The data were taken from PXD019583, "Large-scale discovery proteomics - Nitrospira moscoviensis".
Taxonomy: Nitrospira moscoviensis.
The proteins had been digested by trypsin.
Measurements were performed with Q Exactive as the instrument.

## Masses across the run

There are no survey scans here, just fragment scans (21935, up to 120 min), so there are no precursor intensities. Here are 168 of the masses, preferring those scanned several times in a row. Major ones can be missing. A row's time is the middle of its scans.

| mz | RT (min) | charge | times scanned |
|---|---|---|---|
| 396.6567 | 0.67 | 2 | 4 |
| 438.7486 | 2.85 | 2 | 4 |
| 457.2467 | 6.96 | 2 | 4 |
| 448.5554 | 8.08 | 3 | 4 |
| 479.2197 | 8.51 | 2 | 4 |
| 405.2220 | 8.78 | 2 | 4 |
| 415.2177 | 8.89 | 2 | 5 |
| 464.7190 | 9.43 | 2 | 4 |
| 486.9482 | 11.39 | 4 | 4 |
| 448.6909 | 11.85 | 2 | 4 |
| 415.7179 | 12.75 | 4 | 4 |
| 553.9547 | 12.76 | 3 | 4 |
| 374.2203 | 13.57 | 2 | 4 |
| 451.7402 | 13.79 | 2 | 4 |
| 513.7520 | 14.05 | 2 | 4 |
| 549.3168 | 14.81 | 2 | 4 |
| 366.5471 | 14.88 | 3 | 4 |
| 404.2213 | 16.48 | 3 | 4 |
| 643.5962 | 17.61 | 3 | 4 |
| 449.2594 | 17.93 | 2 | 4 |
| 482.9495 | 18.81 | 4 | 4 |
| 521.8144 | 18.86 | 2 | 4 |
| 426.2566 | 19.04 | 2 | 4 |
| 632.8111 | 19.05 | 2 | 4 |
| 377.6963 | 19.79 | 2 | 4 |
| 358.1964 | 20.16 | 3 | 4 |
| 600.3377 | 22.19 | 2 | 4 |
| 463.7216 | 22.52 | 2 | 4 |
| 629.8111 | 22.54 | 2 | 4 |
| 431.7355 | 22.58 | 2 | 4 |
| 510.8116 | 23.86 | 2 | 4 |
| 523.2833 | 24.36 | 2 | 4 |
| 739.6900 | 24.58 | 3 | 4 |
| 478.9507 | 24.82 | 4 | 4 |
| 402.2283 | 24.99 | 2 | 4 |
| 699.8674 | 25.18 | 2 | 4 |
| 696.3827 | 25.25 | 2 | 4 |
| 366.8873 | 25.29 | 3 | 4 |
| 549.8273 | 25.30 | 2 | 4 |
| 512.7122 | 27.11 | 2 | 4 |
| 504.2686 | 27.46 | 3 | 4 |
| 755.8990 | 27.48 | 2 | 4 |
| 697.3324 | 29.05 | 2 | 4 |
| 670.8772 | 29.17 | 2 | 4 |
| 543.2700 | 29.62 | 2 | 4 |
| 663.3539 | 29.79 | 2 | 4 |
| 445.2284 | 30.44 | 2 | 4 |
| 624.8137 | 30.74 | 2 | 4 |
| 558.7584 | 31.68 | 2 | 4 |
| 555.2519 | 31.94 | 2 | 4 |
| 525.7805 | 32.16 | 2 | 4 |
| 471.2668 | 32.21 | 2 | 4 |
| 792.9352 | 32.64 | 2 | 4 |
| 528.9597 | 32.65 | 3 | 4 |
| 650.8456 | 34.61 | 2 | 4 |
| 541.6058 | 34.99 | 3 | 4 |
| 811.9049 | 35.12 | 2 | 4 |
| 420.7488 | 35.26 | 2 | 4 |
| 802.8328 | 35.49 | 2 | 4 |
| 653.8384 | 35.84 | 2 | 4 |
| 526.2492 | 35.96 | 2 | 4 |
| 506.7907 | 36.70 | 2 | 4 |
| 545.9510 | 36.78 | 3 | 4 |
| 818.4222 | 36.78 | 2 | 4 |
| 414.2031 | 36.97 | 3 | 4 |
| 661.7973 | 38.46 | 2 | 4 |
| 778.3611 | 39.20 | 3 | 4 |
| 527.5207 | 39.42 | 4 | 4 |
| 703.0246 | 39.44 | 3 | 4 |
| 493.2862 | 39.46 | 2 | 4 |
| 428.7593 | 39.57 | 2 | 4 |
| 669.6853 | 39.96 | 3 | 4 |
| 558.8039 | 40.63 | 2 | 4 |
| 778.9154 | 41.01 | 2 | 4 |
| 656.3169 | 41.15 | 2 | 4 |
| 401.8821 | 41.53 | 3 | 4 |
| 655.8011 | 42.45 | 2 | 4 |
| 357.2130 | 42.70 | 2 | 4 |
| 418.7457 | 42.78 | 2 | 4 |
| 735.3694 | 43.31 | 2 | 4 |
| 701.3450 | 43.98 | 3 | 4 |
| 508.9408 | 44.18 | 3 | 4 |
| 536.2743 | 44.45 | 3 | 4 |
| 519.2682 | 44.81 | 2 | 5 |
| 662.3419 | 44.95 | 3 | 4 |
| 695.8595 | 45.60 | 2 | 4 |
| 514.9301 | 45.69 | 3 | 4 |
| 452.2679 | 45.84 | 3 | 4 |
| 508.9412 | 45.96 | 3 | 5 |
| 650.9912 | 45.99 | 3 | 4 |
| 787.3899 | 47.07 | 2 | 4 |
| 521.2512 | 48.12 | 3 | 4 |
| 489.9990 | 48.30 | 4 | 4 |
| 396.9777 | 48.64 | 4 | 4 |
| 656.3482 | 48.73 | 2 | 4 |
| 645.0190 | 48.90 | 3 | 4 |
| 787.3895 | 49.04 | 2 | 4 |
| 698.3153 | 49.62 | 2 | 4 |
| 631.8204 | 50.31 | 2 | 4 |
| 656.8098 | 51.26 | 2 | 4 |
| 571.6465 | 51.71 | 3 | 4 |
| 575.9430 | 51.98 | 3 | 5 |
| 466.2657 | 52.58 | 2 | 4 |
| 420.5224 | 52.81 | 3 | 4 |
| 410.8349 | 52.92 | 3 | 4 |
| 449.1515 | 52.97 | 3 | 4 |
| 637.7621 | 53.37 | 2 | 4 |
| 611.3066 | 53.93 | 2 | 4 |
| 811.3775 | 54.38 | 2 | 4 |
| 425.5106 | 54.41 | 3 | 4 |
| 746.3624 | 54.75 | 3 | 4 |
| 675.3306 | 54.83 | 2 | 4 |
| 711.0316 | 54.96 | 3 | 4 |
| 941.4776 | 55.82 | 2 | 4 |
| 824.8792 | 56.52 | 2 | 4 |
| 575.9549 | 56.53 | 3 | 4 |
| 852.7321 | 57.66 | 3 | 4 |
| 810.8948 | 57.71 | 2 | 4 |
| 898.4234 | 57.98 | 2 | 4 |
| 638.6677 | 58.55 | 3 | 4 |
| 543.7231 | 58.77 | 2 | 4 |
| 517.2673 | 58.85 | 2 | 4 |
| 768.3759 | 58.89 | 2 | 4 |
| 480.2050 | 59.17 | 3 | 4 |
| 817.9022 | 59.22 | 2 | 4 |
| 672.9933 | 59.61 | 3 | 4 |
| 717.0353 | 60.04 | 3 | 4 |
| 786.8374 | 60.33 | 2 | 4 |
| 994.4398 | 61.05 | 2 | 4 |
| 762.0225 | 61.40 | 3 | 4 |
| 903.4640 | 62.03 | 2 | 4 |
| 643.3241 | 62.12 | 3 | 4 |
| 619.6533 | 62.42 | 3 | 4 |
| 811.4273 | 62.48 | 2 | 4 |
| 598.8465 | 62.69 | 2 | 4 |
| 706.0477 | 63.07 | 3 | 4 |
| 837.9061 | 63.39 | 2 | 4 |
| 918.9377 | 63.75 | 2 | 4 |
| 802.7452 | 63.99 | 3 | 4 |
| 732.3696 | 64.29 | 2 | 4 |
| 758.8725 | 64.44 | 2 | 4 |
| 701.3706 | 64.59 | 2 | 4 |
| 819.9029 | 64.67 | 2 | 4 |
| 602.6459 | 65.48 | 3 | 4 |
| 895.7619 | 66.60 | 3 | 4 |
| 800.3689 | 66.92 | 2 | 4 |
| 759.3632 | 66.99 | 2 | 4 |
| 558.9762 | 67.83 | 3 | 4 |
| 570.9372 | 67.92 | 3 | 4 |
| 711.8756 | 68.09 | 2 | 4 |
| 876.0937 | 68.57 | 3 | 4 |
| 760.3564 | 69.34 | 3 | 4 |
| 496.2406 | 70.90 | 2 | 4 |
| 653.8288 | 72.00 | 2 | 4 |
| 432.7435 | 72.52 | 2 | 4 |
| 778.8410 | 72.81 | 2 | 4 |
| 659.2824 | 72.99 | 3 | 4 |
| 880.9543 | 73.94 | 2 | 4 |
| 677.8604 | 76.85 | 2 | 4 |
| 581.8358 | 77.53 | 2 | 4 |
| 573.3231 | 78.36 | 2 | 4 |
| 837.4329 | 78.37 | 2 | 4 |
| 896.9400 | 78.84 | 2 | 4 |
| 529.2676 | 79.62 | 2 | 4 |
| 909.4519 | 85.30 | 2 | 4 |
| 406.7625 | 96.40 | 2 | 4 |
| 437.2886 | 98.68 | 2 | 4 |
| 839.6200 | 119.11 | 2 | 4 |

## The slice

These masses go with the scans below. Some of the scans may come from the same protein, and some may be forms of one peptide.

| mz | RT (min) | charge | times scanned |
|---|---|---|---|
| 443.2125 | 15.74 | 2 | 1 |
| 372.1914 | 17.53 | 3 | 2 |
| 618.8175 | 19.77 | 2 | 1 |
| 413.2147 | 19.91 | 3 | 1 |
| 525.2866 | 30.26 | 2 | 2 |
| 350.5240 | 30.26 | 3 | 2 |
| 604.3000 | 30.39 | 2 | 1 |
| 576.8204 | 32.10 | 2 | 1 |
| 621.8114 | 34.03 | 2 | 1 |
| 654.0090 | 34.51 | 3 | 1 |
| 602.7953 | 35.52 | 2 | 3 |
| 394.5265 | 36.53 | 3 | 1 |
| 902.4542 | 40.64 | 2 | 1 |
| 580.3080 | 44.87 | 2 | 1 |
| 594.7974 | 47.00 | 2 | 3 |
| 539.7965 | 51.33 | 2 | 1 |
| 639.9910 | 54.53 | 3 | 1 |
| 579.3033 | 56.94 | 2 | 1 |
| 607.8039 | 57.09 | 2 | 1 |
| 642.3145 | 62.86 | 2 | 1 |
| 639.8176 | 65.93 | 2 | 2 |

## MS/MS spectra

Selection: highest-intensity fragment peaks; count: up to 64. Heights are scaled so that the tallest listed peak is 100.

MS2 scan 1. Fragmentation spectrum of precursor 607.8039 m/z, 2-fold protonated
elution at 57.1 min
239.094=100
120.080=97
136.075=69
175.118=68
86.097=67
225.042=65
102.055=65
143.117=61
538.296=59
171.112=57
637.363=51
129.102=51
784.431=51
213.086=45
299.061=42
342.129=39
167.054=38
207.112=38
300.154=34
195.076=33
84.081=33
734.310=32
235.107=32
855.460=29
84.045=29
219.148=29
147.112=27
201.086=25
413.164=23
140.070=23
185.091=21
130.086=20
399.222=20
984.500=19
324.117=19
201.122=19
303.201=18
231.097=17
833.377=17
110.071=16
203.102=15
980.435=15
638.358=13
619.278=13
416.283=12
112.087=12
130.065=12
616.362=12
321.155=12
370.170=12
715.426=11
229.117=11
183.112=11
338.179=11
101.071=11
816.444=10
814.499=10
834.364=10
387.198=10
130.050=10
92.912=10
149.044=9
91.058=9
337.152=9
Proposed peptides:
1. ETEAFVSLYR (prob. 99%)
From: HD domain-containing protein (NITMOv2_0797, A0A0K2G9F1)
Fragment matches:
E-H2O immonium 84.045
L/I immonium 86.097
a1 102.055
R-NH3 immonium 112.087
F immonium 120.080
Y immonium 136.075
y1 175.118
a2 203.102
b2-H2O 213.086
b2 231.097
y2-NH3 321.155
y2 338.179
b3-H2O 342.129
b4-H2O 413.164
y4 538.296
y5 637.363
y6 784.431
y7 855.460
y8 984.500

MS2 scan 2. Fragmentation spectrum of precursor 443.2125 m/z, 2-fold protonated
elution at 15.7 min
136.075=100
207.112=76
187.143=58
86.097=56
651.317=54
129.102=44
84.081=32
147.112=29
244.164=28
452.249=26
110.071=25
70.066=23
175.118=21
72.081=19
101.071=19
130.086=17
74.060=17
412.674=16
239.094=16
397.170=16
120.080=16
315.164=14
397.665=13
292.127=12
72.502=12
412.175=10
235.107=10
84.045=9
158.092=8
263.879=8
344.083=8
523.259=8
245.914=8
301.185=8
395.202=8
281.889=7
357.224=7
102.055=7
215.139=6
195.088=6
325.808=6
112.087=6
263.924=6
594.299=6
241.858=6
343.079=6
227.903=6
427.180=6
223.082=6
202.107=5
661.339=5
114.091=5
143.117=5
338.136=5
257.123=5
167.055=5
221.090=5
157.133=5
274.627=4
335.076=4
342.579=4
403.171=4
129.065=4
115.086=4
Proposed peptides:
1. AYGAQGYR (prob. 98%)
From: Thiamine pyrophosphate enzyme, central domain family (NITMOv2_4047, A0A0K2GHN4)
Fragment matches:
Q-NH3 immonium 84.045
Q immonium 101.071
R-NH3 immonium 112.087
Y immonium 136.075
y1-NH3 158.092
y1 175.118
a2 207.112
b2 235.107
internal GAQ 257.123
b3 292.127
y3 395.202
y4 523.259
y5 594.299
y6 651.317

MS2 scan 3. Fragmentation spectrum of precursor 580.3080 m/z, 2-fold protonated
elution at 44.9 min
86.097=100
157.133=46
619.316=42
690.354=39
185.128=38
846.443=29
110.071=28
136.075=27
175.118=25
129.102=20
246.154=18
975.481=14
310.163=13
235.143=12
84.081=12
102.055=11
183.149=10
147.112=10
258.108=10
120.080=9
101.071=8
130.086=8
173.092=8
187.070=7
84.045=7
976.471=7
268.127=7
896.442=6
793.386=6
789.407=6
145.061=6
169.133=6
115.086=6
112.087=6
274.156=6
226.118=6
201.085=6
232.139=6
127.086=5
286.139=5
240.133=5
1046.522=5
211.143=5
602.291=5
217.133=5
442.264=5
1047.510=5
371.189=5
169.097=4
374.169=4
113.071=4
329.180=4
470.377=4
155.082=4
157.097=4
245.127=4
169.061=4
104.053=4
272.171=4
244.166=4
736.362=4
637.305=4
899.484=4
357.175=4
Proposed peptides:
1. LAEGVAPFEAR (prob. 99%)
From: Thiamine pyrophosphate enzyme, central domain family (NITMOv2_4047, A0A0K2GHN4)
Fragment matches:
E-H2O immonium 84.045
L/I immonium 86.097
E immonium 102.055
R-NH3 immonium 112.087
F immonium 120.080
internal GV-CO 129.102
internal GV 157.097
a2 157.133
internal EG-H2O 169.061
internal AP 169.097
internal AE-CO 173.092
y1 175.118
b2 185.128
internal EG 187.070
internal AE 201.085
internal PF-CO 217.133
internal PF 245.127
y2 246.154
internal AEG 258.108
internal EGV-H2O 268.127
internal EGV 286.139
y5^2 310.163
internal AEGV 357.175
b4 371.189
internal PFE 374.169
y5-NH3 602.291
y5 619.316
y6 690.354
y8 846.443
b9-H2O 896.442
y9 975.481
y10 1046.522

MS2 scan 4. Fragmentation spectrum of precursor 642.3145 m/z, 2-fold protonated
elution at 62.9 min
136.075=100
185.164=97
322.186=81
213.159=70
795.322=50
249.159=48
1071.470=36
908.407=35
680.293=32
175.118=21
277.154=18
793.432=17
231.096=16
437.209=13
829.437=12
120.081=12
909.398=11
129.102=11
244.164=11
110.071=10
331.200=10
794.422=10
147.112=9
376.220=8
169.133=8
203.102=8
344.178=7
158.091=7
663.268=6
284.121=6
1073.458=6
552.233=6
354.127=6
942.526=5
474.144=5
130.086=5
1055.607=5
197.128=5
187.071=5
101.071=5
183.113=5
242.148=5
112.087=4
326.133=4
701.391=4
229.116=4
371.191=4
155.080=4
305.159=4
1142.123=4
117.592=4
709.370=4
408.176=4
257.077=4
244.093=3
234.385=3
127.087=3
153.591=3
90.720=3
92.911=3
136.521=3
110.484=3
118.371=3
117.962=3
Proposed peptides:
1. VLYIDQDDFR (prob. 99%)
From: Glutamine--tRNA ligase (glnS, A0A0K2GIC4)
Fragment matches:
Q immonium 101.071
R-NH3 immonium 112.087
F immonium 120.081
Y immonium 136.075
y1-NH3 158.091
y1 175.118
a2 185.164
b2 213.159
internal ID 229.116
internal DQ 244.093
internal LY-CO 249.159
internal LY 277.154
y2-NH3 305.159
y2 322.186
b3 376.220
y3 437.209
internal DQDD 474.144
y4 552.233
y5-NH3 663.268
y5 680.293
y6 795.322
y7 908.407
y8 1071.470

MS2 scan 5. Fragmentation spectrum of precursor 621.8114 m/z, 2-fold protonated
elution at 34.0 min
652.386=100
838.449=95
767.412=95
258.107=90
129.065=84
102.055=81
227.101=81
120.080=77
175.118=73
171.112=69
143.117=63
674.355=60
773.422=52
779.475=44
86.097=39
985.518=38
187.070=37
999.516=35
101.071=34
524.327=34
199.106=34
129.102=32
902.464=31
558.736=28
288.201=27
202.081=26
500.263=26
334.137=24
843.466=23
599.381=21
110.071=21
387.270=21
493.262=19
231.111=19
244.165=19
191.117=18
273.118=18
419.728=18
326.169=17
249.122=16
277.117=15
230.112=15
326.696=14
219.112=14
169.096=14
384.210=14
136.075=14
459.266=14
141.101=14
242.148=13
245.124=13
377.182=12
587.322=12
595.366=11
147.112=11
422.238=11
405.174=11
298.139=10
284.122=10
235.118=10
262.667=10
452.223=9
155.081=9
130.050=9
Proposed peptides:
1. AGEFADGAHVLR (prob. 99%)
From: Glutamine--tRNA ligase (glnS, A0A0K2GIC4)
Fragment matches:
L/I immonium 86.097
a2 101.071
E immonium 102.055
H immonium 110.071
F immonium 120.080
b2 129.065
y1 175.118
internal GE 187.070
internal FA-CO 191.117
internal FA 219.112
a3 230.112
internal EF-CO 249.122
b3 258.107
internal EF 277.117
y2 288.201
y6^2 326.696
internal GEF 334.137
a4 377.182
y7^2 384.210
y3 387.270
b4 405.174
y8^2 419.728
y9^2 493.262
y4 524.327
y5 595.366
y6 652.386
y7 767.412
y8 838.449
y9 985.518
Another precursor seems to contribute: GIAPEVSQGAGVR/2 at m/z 620.83, with b2 171.112, b3 242.148, y5 459.266, y6 587.322, y7 674.355, y8 773.422, y9 902.464, y10 999.516

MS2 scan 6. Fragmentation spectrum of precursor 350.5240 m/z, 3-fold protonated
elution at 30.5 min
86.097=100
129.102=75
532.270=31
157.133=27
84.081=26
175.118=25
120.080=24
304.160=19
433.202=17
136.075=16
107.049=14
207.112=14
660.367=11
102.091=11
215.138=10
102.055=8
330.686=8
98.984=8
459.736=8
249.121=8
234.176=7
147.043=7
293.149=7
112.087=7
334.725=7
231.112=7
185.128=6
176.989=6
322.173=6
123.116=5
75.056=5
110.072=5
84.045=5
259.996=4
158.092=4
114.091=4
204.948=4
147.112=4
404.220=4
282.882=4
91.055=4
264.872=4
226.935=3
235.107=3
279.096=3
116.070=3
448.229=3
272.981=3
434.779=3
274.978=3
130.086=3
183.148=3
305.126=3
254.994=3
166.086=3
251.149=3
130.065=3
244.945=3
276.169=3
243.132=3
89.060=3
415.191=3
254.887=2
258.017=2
Proposed peptides:
1. LEFKVEER (prob. 99%)
From: Putative dihem cytochrome c (NITMOv2_0741, A0A0K2G990)
Fragment matches:
E-H2O immonium 84.045
K-NH3 immonium 84.081
L/I immonium 86.097
E immonium 102.055
R-NH3 immonium 112.087
F immonium 120.080
y1-NH3 158.092
y1 175.118
a2 215.138
b2 243.132
internal FK 276.169
y2 304.160
y5-NH3^2 322.173
y5^2 330.686
y6^2 404.220
y3-H2O 415.191
y3 433.202
y7-H2O^2 459.736
y4 532.270
y5 660.367

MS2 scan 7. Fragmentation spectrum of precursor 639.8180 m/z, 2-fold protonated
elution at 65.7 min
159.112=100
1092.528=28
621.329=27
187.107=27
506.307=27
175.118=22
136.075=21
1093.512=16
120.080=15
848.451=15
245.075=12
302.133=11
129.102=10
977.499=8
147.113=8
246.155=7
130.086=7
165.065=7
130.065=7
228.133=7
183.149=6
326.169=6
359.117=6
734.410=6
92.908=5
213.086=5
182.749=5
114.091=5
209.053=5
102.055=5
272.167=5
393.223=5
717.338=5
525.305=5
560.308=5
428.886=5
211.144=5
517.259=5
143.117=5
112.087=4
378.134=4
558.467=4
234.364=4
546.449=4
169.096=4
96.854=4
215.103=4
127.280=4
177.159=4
Proposed peptides:
1. SVDENLDLFAR (prob. 99%)
From: Glutamine--tRNA ligase (glnS, A0A0K2GIC4)
Fragment matches:
E immonium 102.055
R-NH3 immonium 112.087
F immonium 120.080
a2 159.112
b2-H2O 169.096
y1 175.118
b2 187.107
internal VD 215.103
internal NL 228.133
internal DE 245.075
y2 246.155
b3 302.133
internal DEN 359.117
y3 393.223
y4 506.307
y5 621.329
y6 734.410
y7 848.451
y8 977.499
y9 1092.528

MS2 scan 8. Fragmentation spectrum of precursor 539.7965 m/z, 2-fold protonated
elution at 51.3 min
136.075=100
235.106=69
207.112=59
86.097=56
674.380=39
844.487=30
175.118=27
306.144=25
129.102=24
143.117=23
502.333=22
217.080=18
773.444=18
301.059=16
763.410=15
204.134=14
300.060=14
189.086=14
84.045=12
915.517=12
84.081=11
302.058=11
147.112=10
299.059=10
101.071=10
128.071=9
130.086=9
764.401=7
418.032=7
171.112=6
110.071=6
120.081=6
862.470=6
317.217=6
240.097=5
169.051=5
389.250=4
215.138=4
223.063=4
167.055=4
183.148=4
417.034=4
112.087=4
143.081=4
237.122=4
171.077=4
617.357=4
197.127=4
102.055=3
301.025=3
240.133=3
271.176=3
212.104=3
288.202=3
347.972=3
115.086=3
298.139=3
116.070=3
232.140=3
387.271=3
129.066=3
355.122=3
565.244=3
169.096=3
Proposed peptides:
1. YAAVGDLTLR (prob. 99%)
From: Lipid/polyisoprenoid-binding YceI-like domain-containing protein (NITMOv2_4544, A0A0K2GIZ7)
Fragment matches:
L/I immonium 86.097
R-NH3 immonium 112.087
internal AA-CO 115.086
Y immonium 136.075
internal AA 143.081
internal AV-CO 143.117
internal AV 171.112
y1 175.118
internal LT-H2O 197.127
a2 207.112
internal LT 215.138
b2 235.106
y2-NH3 271.176
y2 288.202
b3 306.144
y3 389.250
y4 502.333
y5 617.357
y6 674.380
y7 773.444
y8 844.487
y9 915.517

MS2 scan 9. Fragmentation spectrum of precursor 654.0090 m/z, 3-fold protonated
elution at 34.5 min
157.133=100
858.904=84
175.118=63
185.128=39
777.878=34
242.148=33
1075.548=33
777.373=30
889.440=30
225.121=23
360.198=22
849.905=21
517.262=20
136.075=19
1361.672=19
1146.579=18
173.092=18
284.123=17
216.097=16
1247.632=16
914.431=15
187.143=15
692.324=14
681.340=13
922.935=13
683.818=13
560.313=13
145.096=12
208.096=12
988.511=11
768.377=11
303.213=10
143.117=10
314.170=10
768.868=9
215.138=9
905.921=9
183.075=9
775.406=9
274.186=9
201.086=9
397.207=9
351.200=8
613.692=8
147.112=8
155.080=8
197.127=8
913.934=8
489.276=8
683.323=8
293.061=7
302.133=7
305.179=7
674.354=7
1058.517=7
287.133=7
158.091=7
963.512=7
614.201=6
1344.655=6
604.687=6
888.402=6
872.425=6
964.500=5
Proposed peptides:
1. AIEATINTASVNTNQEKR (prob. 90%)
From: Lipid/polyisoprenoid-binding YceI-like domain-containing protein (NITMOv2_4544, A0A0K2GIZ7)
Fragment matches:
a2 157.133
y1-NH3 158.091
y1 175.118
b2 185.128
internal EAT-H2O 284.123
internal NTA 287.133
internal EAT 302.133
y2 303.213
b3 314.170
y4 560.313
y5 674.354
y12^2 681.340
y6 775.406
y7-NH3 872.425
y7 889.440
y8 988.511
y9-NH3 1058.517
y9 1075.548
y10 1146.579
y11 1247.632
y12-NH3 1344.655
y12 1361.672

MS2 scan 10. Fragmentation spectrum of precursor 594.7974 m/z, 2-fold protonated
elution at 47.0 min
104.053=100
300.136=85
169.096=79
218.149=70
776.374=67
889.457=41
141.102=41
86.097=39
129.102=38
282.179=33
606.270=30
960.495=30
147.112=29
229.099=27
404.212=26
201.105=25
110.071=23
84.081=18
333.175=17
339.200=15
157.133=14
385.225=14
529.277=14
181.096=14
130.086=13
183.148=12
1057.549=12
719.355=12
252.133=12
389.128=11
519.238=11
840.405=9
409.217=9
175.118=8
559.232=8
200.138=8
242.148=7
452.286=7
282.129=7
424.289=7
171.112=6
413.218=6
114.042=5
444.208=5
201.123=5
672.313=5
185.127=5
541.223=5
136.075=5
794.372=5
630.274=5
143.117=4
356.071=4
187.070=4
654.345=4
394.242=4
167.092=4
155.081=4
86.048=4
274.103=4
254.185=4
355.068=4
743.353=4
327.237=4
Proposed peptides:
1. MPALGLSDADAK (prob. 99%)
From: Putative dihem cytochrome c (NITMOv2_0741, A0A0K2G990)
Fragment matches:
K-NH3 immonium 84.081
L/I immonium 86.097
M immonium 104.053
y1-H2O 129.102
y1-NH3 130.086
internal PA-CO 141.102
internal LG-CO 143.117
y1 147.112
internal AL-CO 157.133
internal PA 169.096
internal LG 171.112
internal AL 185.127
internal DA 187.070
y2-H2O 200.138
a2 201.105
y2-NH3 201.123
y2 218.149
b2 229.099
internal ALG 242.148
internal SDA 274.103
b3-H2O 282.129
internal PAL 282.179
b3 300.136
y3 333.175
internal PALG 339.200
a4 385.225
internal SDAD 389.128
y4 404.212
b4 413.218
internal PALGL 452.286
y5 519.238
y11^2 529.277
y6 606.270
y7 719.355
y8 776.374
y9 889.457
y10 960.495
y11 1057.549

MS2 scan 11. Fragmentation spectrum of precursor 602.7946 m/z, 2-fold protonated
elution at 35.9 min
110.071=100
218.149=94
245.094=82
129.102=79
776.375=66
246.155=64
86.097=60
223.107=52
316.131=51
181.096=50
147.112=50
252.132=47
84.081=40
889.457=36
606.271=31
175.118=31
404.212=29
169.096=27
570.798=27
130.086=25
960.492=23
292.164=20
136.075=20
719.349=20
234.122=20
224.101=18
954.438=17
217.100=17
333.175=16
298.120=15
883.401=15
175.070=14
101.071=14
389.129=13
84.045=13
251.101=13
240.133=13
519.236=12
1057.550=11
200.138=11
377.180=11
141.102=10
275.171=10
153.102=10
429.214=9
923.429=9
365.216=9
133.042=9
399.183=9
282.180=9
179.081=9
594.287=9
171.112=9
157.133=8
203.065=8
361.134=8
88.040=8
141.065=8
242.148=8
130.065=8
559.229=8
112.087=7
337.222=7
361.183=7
Against scan 10, this peptide measures about 15.99 Da heavier. Recurring here: that scan's y4, y5, y6, y7, y8, y9, y10 and y11. Shifted by that mass: scan 10's b2 to 245.094, b3 to 316.131, b4 to 429.214.
Proposed peptides:
1. M(ox)PALGLSDADAK (prob. 99%)
From: Putative dihem cytochrome c (NITMOv2_0741, A0A0K2G990)
Fragment matches:
K-NH3 immonium 84.081
L/I immonium 86.097
D immonium 88.040
y1-H2O 129.102
y1-NH3 130.086
internal PA-CO 141.102
y1 147.112
internal PA 169.096
internal LG 171.112
internal SD-CO 175.070
b2-CH4SO 181.096
y2-H2O 200.138
internal SD 203.065
a2 217.100
y2 218.149
internal ALG 242.148
b2 245.094
b3-CH4SO 252.132
internal PAL 282.180
b3-H2O 298.120
b3 316.131
y3 333.175
b4-CH4SO 365.216
internal SDAD 389.129
y4 404.212
b4 429.214
y5 519.236
precursor-CH4SO^2 570.798
precursor-NH3^2 594.287
y6 606.271
y7 719.349
y8 776.375
y9 889.457
y10 960.492
y11 1057.550

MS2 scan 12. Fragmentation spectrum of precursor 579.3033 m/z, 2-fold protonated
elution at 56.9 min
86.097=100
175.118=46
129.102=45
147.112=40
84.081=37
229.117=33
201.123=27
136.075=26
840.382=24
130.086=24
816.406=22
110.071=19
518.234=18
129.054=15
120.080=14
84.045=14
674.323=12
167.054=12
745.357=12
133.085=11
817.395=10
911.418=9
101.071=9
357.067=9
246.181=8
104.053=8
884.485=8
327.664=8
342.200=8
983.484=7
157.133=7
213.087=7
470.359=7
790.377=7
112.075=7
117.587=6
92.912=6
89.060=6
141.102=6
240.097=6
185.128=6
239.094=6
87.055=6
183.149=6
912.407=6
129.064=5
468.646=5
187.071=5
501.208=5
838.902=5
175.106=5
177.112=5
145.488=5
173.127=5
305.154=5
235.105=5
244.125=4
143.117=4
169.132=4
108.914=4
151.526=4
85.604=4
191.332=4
Proposed peptides:
1. DLIAAGVPMDR (prob. 98%)
From: HD domain-containing protein (NITMOv2_0797, A0A0K2G9F1)
Fragment matches:
L/I immonium 86.097
M immonium 104.053
y1 175.118
a2 201.123
b2 229.117
b3 342.200
y4-NH3 501.208
y4 518.234
y6 674.323
y7 745.357
y8 816.406
b10 983.484

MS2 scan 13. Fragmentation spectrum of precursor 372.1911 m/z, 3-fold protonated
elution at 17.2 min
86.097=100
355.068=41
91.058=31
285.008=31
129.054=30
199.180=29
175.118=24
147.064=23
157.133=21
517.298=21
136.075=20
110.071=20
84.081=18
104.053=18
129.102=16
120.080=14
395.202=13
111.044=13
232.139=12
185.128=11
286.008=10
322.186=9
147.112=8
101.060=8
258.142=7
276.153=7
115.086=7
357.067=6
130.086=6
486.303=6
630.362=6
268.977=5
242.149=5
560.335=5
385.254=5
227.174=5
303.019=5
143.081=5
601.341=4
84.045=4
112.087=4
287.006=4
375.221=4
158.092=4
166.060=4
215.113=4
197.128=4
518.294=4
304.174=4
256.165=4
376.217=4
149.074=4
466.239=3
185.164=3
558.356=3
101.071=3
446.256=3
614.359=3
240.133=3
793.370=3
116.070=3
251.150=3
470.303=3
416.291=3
Proposed peptides:
1. AIHPETAYGR (prob. 99%)
From: HD domain-containing protein (NITMOv2_0797, A0A0K2G9F1)
Fragment matches:
E-H2O immonium 84.045
L/I immonium 86.097
H immonium 110.071
R-NH3 immonium 112.087
Y immonium 136.075
a2 157.133
y1-NH3 158.092
y1 175.118
b2 185.128
y2-NH3 215.113
y2 232.139
b3-H2O 304.174
b3 322.186
y3 395.202
y4 466.239

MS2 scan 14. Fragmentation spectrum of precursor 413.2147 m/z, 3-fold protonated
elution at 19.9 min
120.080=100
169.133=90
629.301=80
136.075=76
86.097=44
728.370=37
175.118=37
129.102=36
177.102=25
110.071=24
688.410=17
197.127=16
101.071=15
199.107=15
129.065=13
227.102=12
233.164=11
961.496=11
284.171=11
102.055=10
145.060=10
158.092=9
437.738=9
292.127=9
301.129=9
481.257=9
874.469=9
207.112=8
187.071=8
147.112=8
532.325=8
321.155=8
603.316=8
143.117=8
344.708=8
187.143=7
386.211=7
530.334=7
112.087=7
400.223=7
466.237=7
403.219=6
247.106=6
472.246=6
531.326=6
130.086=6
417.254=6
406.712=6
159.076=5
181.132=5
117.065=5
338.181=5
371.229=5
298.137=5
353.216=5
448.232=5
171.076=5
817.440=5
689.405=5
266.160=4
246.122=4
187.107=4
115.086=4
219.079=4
Proposed peptides:
1. AGFSGEGTLNRK isolated at M+1 (prob. 99%)
From: Lipid/polyisoprenoid-binding YceI-like domain-containing protein (NITMOv2_4544, A0A0K2GIZ7)
Fragment matches:
L/I immonium 86.097
a2 101.071
E immonium 102.055
R-NH3 immonium 112.087
F immonium 120.080
b2 129.065
y1-H2O 129.102
y1-NH3 130.086
y1 147.112
internal GFS 292.127
y6^2 344.708
y3-NH3 400.223
y3 417.254
y8^2 437.738
y9-H2O^2 472.246
y9^2 481.257
y4 530.334
y6 688.410
y7 817.440
y8 874.469
y9 961.496

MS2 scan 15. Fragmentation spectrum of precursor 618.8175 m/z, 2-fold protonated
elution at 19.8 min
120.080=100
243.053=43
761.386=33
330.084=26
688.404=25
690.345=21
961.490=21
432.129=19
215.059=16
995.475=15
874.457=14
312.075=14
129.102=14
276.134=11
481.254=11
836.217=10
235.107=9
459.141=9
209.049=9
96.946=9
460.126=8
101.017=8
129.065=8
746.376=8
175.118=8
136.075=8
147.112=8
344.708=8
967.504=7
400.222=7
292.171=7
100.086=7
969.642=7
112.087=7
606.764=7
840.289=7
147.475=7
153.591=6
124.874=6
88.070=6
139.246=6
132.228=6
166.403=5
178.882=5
Proposed peptides:
1. AGFSGEGTLNRK (prob. 90%)
From: Lipid/polyisoprenoid-binding YceI-like domain-containing protein (NITMOv2_4544, A0A0K2GIZ7)
Fragment matches:
R-NH3 immonium 112.087
F immonium 120.080
b2 129.065
y1-H2O 129.102
y1 147.112
b3 276.134
y6^2 344.708
y7-H2O^2 400.222
y9^2 481.254
y6 688.404
y8 874.457
y9 961.490

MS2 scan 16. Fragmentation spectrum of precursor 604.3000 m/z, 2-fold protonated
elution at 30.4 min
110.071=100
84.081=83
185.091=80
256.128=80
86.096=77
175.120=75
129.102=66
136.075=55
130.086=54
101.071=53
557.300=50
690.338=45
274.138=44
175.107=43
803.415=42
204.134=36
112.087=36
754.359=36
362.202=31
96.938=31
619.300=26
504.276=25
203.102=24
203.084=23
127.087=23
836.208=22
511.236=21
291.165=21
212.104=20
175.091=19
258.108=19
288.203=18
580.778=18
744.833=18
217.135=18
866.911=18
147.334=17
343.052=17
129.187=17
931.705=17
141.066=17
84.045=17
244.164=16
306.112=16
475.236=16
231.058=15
Proposed peptides:
1. TTAMLADAAASGK (prob. 99%)
From: Cupin type-2 domain-containing protein (NITMOv2_2868, A0A0K2GEI9)
Fragment matches:
K-NH3 immonium 84.081
L/I immonium 86.096
y1-H2O 129.102
y1-NH3 130.086
a2 175.107
b2-H2O 185.091
b2 203.102
y2 204.134
b3-H2O 256.128
internal ADA 258.108
b3 274.138
y3 291.165
y4 362.202
y6 504.276
y7 619.300
y8 690.338
y9 803.415

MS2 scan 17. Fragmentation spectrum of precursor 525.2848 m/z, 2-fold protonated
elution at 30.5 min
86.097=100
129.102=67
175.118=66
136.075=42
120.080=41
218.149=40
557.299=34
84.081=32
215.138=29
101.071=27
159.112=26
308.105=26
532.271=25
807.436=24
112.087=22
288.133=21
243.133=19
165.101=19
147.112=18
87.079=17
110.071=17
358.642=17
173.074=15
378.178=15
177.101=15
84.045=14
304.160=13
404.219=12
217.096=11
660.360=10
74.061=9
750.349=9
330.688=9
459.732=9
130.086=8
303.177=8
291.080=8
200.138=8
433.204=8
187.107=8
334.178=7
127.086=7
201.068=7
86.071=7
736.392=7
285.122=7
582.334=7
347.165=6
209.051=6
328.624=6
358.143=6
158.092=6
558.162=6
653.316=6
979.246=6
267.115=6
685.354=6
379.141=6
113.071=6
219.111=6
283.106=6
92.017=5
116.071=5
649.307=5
Same neutral mass as scan 6, in a different charge state and at about the same time. The peaks in common include scan 6's b2, y1, y2, y3, y4, y5, y5^2 and y6^2.
Proposed peptides:
1. LEFKVEER (prob. 99%)
From: Putative dihem cytochrome c (NITMOv2_0741, A0A0K2G990)
Fragment matches:
E-H2O immonium 84.045
K-NH3 immonium 84.081
L/I immonium 86.097
R-NH3 immonium 112.087
F immonium 120.080
y1-NH3 158.092
y1 175.118
a2 215.138
b2 243.133
y2 304.160
y5^2 330.688
y6^2 404.219
y3 433.204
y7-H2O^2 459.732
y4 532.271
y5 660.360
y6 807.436

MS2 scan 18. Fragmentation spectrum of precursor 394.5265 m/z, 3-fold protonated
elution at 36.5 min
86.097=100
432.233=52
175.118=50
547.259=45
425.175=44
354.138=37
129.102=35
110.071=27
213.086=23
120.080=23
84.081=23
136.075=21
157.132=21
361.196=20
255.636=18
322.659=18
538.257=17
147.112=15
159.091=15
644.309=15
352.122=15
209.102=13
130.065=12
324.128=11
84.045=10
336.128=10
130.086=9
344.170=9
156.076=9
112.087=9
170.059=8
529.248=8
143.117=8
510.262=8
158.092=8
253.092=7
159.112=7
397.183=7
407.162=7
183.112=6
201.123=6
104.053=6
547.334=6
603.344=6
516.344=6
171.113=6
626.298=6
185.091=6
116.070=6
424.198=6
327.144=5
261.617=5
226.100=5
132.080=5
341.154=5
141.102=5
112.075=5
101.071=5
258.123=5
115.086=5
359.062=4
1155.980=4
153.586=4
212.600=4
Proposed peptides:
1. TDHALPDAWR (prob. 99%)
From: corrinoid adenosyltransferase (NITMOv2_1603, A0A0K2GBQ9)
Fragment matches:
L/I immonium 86.097
H immonium 110.071
R-NH3 immonium 112.087
y1-NH3 158.092
W immonium 159.091
y1 175.118
internal PD-CO 185.091
internal HA 209.102
internal PD 213.086
internal DH 253.092
internal AW 258.123
y5^2 322.659
internal DHA 324.128
b3-H2O 336.128
y2-NH3 344.170
b3 354.138
y2 361.196
a4 397.183
b4-H2O 407.162
b4 425.175
y3 432.233
a5 510.262
y4-H2O 529.248
b5 538.257
y4 547.259
y5-H2O 626.298
y5 644.309

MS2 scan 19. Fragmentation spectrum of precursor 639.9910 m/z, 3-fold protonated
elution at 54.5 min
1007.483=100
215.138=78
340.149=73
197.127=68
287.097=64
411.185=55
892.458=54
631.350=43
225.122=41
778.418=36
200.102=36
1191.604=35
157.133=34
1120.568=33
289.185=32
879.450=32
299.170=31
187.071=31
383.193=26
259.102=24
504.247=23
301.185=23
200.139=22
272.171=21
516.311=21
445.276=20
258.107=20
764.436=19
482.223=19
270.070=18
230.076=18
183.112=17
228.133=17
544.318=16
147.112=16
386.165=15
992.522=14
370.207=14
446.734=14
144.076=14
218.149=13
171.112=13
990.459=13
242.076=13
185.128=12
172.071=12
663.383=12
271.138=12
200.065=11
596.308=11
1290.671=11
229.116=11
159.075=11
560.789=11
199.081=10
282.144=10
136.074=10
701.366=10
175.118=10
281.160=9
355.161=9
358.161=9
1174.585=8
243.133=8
Proposed peptides:
1. ELDAAQVALN(deam)NFSSRPGK (prob. 99%)
From: Putative dihem cytochrome c (NITMOv2_0741, A0A0K2G990)
Fragment matches:
y1 147.112
internal AL-CO 157.133
internal DA-CO 159.075
internal VA 171.112
internal AL 185.128
internal DA 187.071
internal AQ 200.102
internal QV-CO 200.139
a2 215.138
b2-H2O 225.122
internal QV 228.133
internal LD 229.116
internal N(deam)N 230.076
b2 243.133
internal DAA 258.107
internal AAQ 271.138
internal AQV 299.170
y3 301.185
b3-H2O 340.149
b3 358.161
internal AAQV 370.207
internal DAAQ 386.165
b4-H2O 411.185
y8^2 446.734
b5-H2O 482.223
y9^2 504.247
y5 544.318
y10^2 560.789
y11^2 596.308
y6 631.350
y7 778.418
y8 892.458
y9-NH3 990.459
y9 1007.483
y10 1120.568
y11-NH3 1174.585
y11 1191.604
y12 1290.671

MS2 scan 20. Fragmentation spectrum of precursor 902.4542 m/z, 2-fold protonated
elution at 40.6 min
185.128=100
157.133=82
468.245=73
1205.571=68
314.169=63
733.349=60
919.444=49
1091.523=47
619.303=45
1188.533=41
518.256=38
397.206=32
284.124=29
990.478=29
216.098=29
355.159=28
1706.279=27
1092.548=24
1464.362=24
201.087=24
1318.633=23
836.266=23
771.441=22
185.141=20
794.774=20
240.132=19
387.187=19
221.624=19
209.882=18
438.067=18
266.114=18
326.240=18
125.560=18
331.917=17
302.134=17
Relative to scan 9, the neutral mass is about 156.11 Da lighter. The peaks in common include scan 9's b2 and b3. Shifted by that mass: that scan's y6 to 619.303 (y5 here), y9 to 919.444 (y8 here), y10 to 990.478 (y9 here), y11 to 1091.523 (y10 here), y12 to 1205.571 (y11 here).
Proposed peptides:
1. AIEATINTASVNTNQEK (prob. 99%)
From: Lipid/polyisoprenoid-binding YceI-like domain-containing protein (NITMOv2_4544, A0A0K2GIZ7)
Fragment matches:
a2 157.133
b2 185.128
internal EA 201.087
internal NT 216.098
internal EAT-H2O 284.124
internal EAT 302.134
b3 314.169
y3-NH3 387.187
b5-H2O 468.245
y4 518.256
y5 619.303
y6 733.349
y8 919.444
y9 990.478
y10 1091.523
y11-NH3 1188.533
y11 1205.571

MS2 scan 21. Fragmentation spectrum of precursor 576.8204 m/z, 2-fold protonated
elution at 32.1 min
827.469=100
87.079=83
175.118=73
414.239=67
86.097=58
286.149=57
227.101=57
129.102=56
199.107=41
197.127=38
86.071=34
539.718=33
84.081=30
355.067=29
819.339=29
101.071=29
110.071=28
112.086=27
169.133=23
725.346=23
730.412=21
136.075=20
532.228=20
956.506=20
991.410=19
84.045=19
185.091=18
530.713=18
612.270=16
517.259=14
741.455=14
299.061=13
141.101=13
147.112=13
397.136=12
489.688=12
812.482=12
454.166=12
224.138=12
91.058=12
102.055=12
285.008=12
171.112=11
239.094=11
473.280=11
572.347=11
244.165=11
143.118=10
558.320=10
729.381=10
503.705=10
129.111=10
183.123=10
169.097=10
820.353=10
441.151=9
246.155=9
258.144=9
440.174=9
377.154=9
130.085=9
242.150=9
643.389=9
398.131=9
Proposed peptides:
1. VPEPSAVQVAR (prob. 99%)
From: Thiamine pyrophosphate enzyme, central domain family (NITMOv2_4047, A0A0K2GHN4)
Fragment matches:
E-H2O immonium 84.045
Q immonium 101.071
E immonium 102.055
R-NH3 immonium 112.086
R immonium 129.111
a2 169.133
y1 175.118
b2 197.127
y2 246.155
internal SAV 258.144
y8^2 414.239
y4 473.280
y5 572.347
y6 643.389
y7 730.412
y8 827.469
y9 956.506

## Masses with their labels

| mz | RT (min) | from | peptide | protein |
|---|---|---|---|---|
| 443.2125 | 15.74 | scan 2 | AYGAQGYR | Thiamine pyrophosphate enzyme, central domain family (A0A0K2GHN4) |
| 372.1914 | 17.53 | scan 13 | AIHPETAYGR | HD domain-containing protein (A0A0K2G9F1) |
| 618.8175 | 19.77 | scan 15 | AGFSGEGTLNRK | Lipid/polyisoprenoid-binding YceI-like domain-containing protein (A0A0K2GIZ7) |
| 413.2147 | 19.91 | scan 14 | AGFSGEGTLNRK isolated at M+1 | Lipid/polyisoprenoid-binding YceI-like domain-containing protein (A0A0K2GIZ7) |
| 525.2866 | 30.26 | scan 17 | LEFKVEER | Putative dihem cytochrome c (A0A0K2G990) |
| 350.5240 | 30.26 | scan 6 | LEFKVEER | Putative dihem cytochrome c (A0A0K2G990) |
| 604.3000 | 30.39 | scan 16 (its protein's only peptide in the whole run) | TTAMLADAAASGK | Cupin type-2 domain-containing protein (A0A0K2GEI9) (rests on one peptide) |
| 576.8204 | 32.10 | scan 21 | VPEPSAVQVAR | Thiamine pyrophosphate enzyme, central domain family (A0A0K2GHN4) |
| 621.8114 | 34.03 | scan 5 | AGEFADGAHVLR | glnS |
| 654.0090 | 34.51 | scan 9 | AIEATINTASVNTNQEKR | Lipid/polyisoprenoid-binding YceI-like domain-containing protein (A0A0K2GIZ7) |
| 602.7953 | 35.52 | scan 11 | M(ox)PALGLSDADAK | Putative dihem cytochrome c (A0A0K2G990) |
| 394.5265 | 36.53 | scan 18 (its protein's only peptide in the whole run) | TDHALPDAWR | corrinoid adenosyltransferase (A0A0K2GBQ9) (rests on one peptide) |
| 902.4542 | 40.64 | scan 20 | AIEATINTASVNTNQEK | Lipid/polyisoprenoid-binding YceI-like domain-containing protein (A0A0K2GIZ7) |
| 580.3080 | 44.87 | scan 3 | LAEGVAPFEAR | Thiamine pyrophosphate enzyme, central domain family (A0A0K2GHN4) |
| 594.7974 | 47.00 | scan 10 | MPALGLSDADAK | Putative dihem cytochrome c (A0A0K2G990) |
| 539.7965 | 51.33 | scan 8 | YAAVGDLTLR | Lipid/polyisoprenoid-binding YceI-like domain-containing protein (A0A0K2GIZ7) |
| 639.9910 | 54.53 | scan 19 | ELDAAQVALN(deam)NFSSRPGK | Putative dihem cytochrome c (A0A0K2G990) |
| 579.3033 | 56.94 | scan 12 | DLIAAGVPMDR | HD domain-containing protein (A0A0K2G9F1) |
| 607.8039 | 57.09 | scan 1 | ETEAFVSLYR | HD domain-containing protein (A0A0K2G9F1) |
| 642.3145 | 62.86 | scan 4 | VLYIDQDDFR | glnS |
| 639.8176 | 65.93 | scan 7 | SVDENLDLFAR | glnS |

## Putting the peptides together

- Scans 1, 12 and 13: 3 peptides of HD domain-containing protein (NITMOv2_0797, A0A0K2G9F1). These scans cover residues 108-127 and 129-139 of its 291 residues.
- Scans 2, 3 and 21: 3 peptides of Thiamine pyrophosphate enzyme, central domain family (NITMOv2_4047, A0A0K2GHN4). These scans cover residues 182-192, 324-334 and 495-502 of its 545 residues.
- Scans 4, 5 and 7: 3 peptides of Glutamine--tRNA ligase (glnS, A0A0K2GIC4). These scans cover residues 153-163, 166-177 and 389-398 of its 566 residues.
- Scans 6, 10, 11, 17 and 19: 3 peptides of Putative dihem cytochrome c (NITMOv2_0741, A0A0K2G990). These scans cover residues 138-145, 203-220 and 298-309 of its 333 residues.
- Scans 8, 9, 14, 15 and 20: 4 peptides of Lipid/polyisoprenoid-binding YceI-like domain-containing protein (NITMOv2_4544, A0A0K2GIZ7). These scans cover residues 74-91, 123-132 and 157-168 of its 203 residues.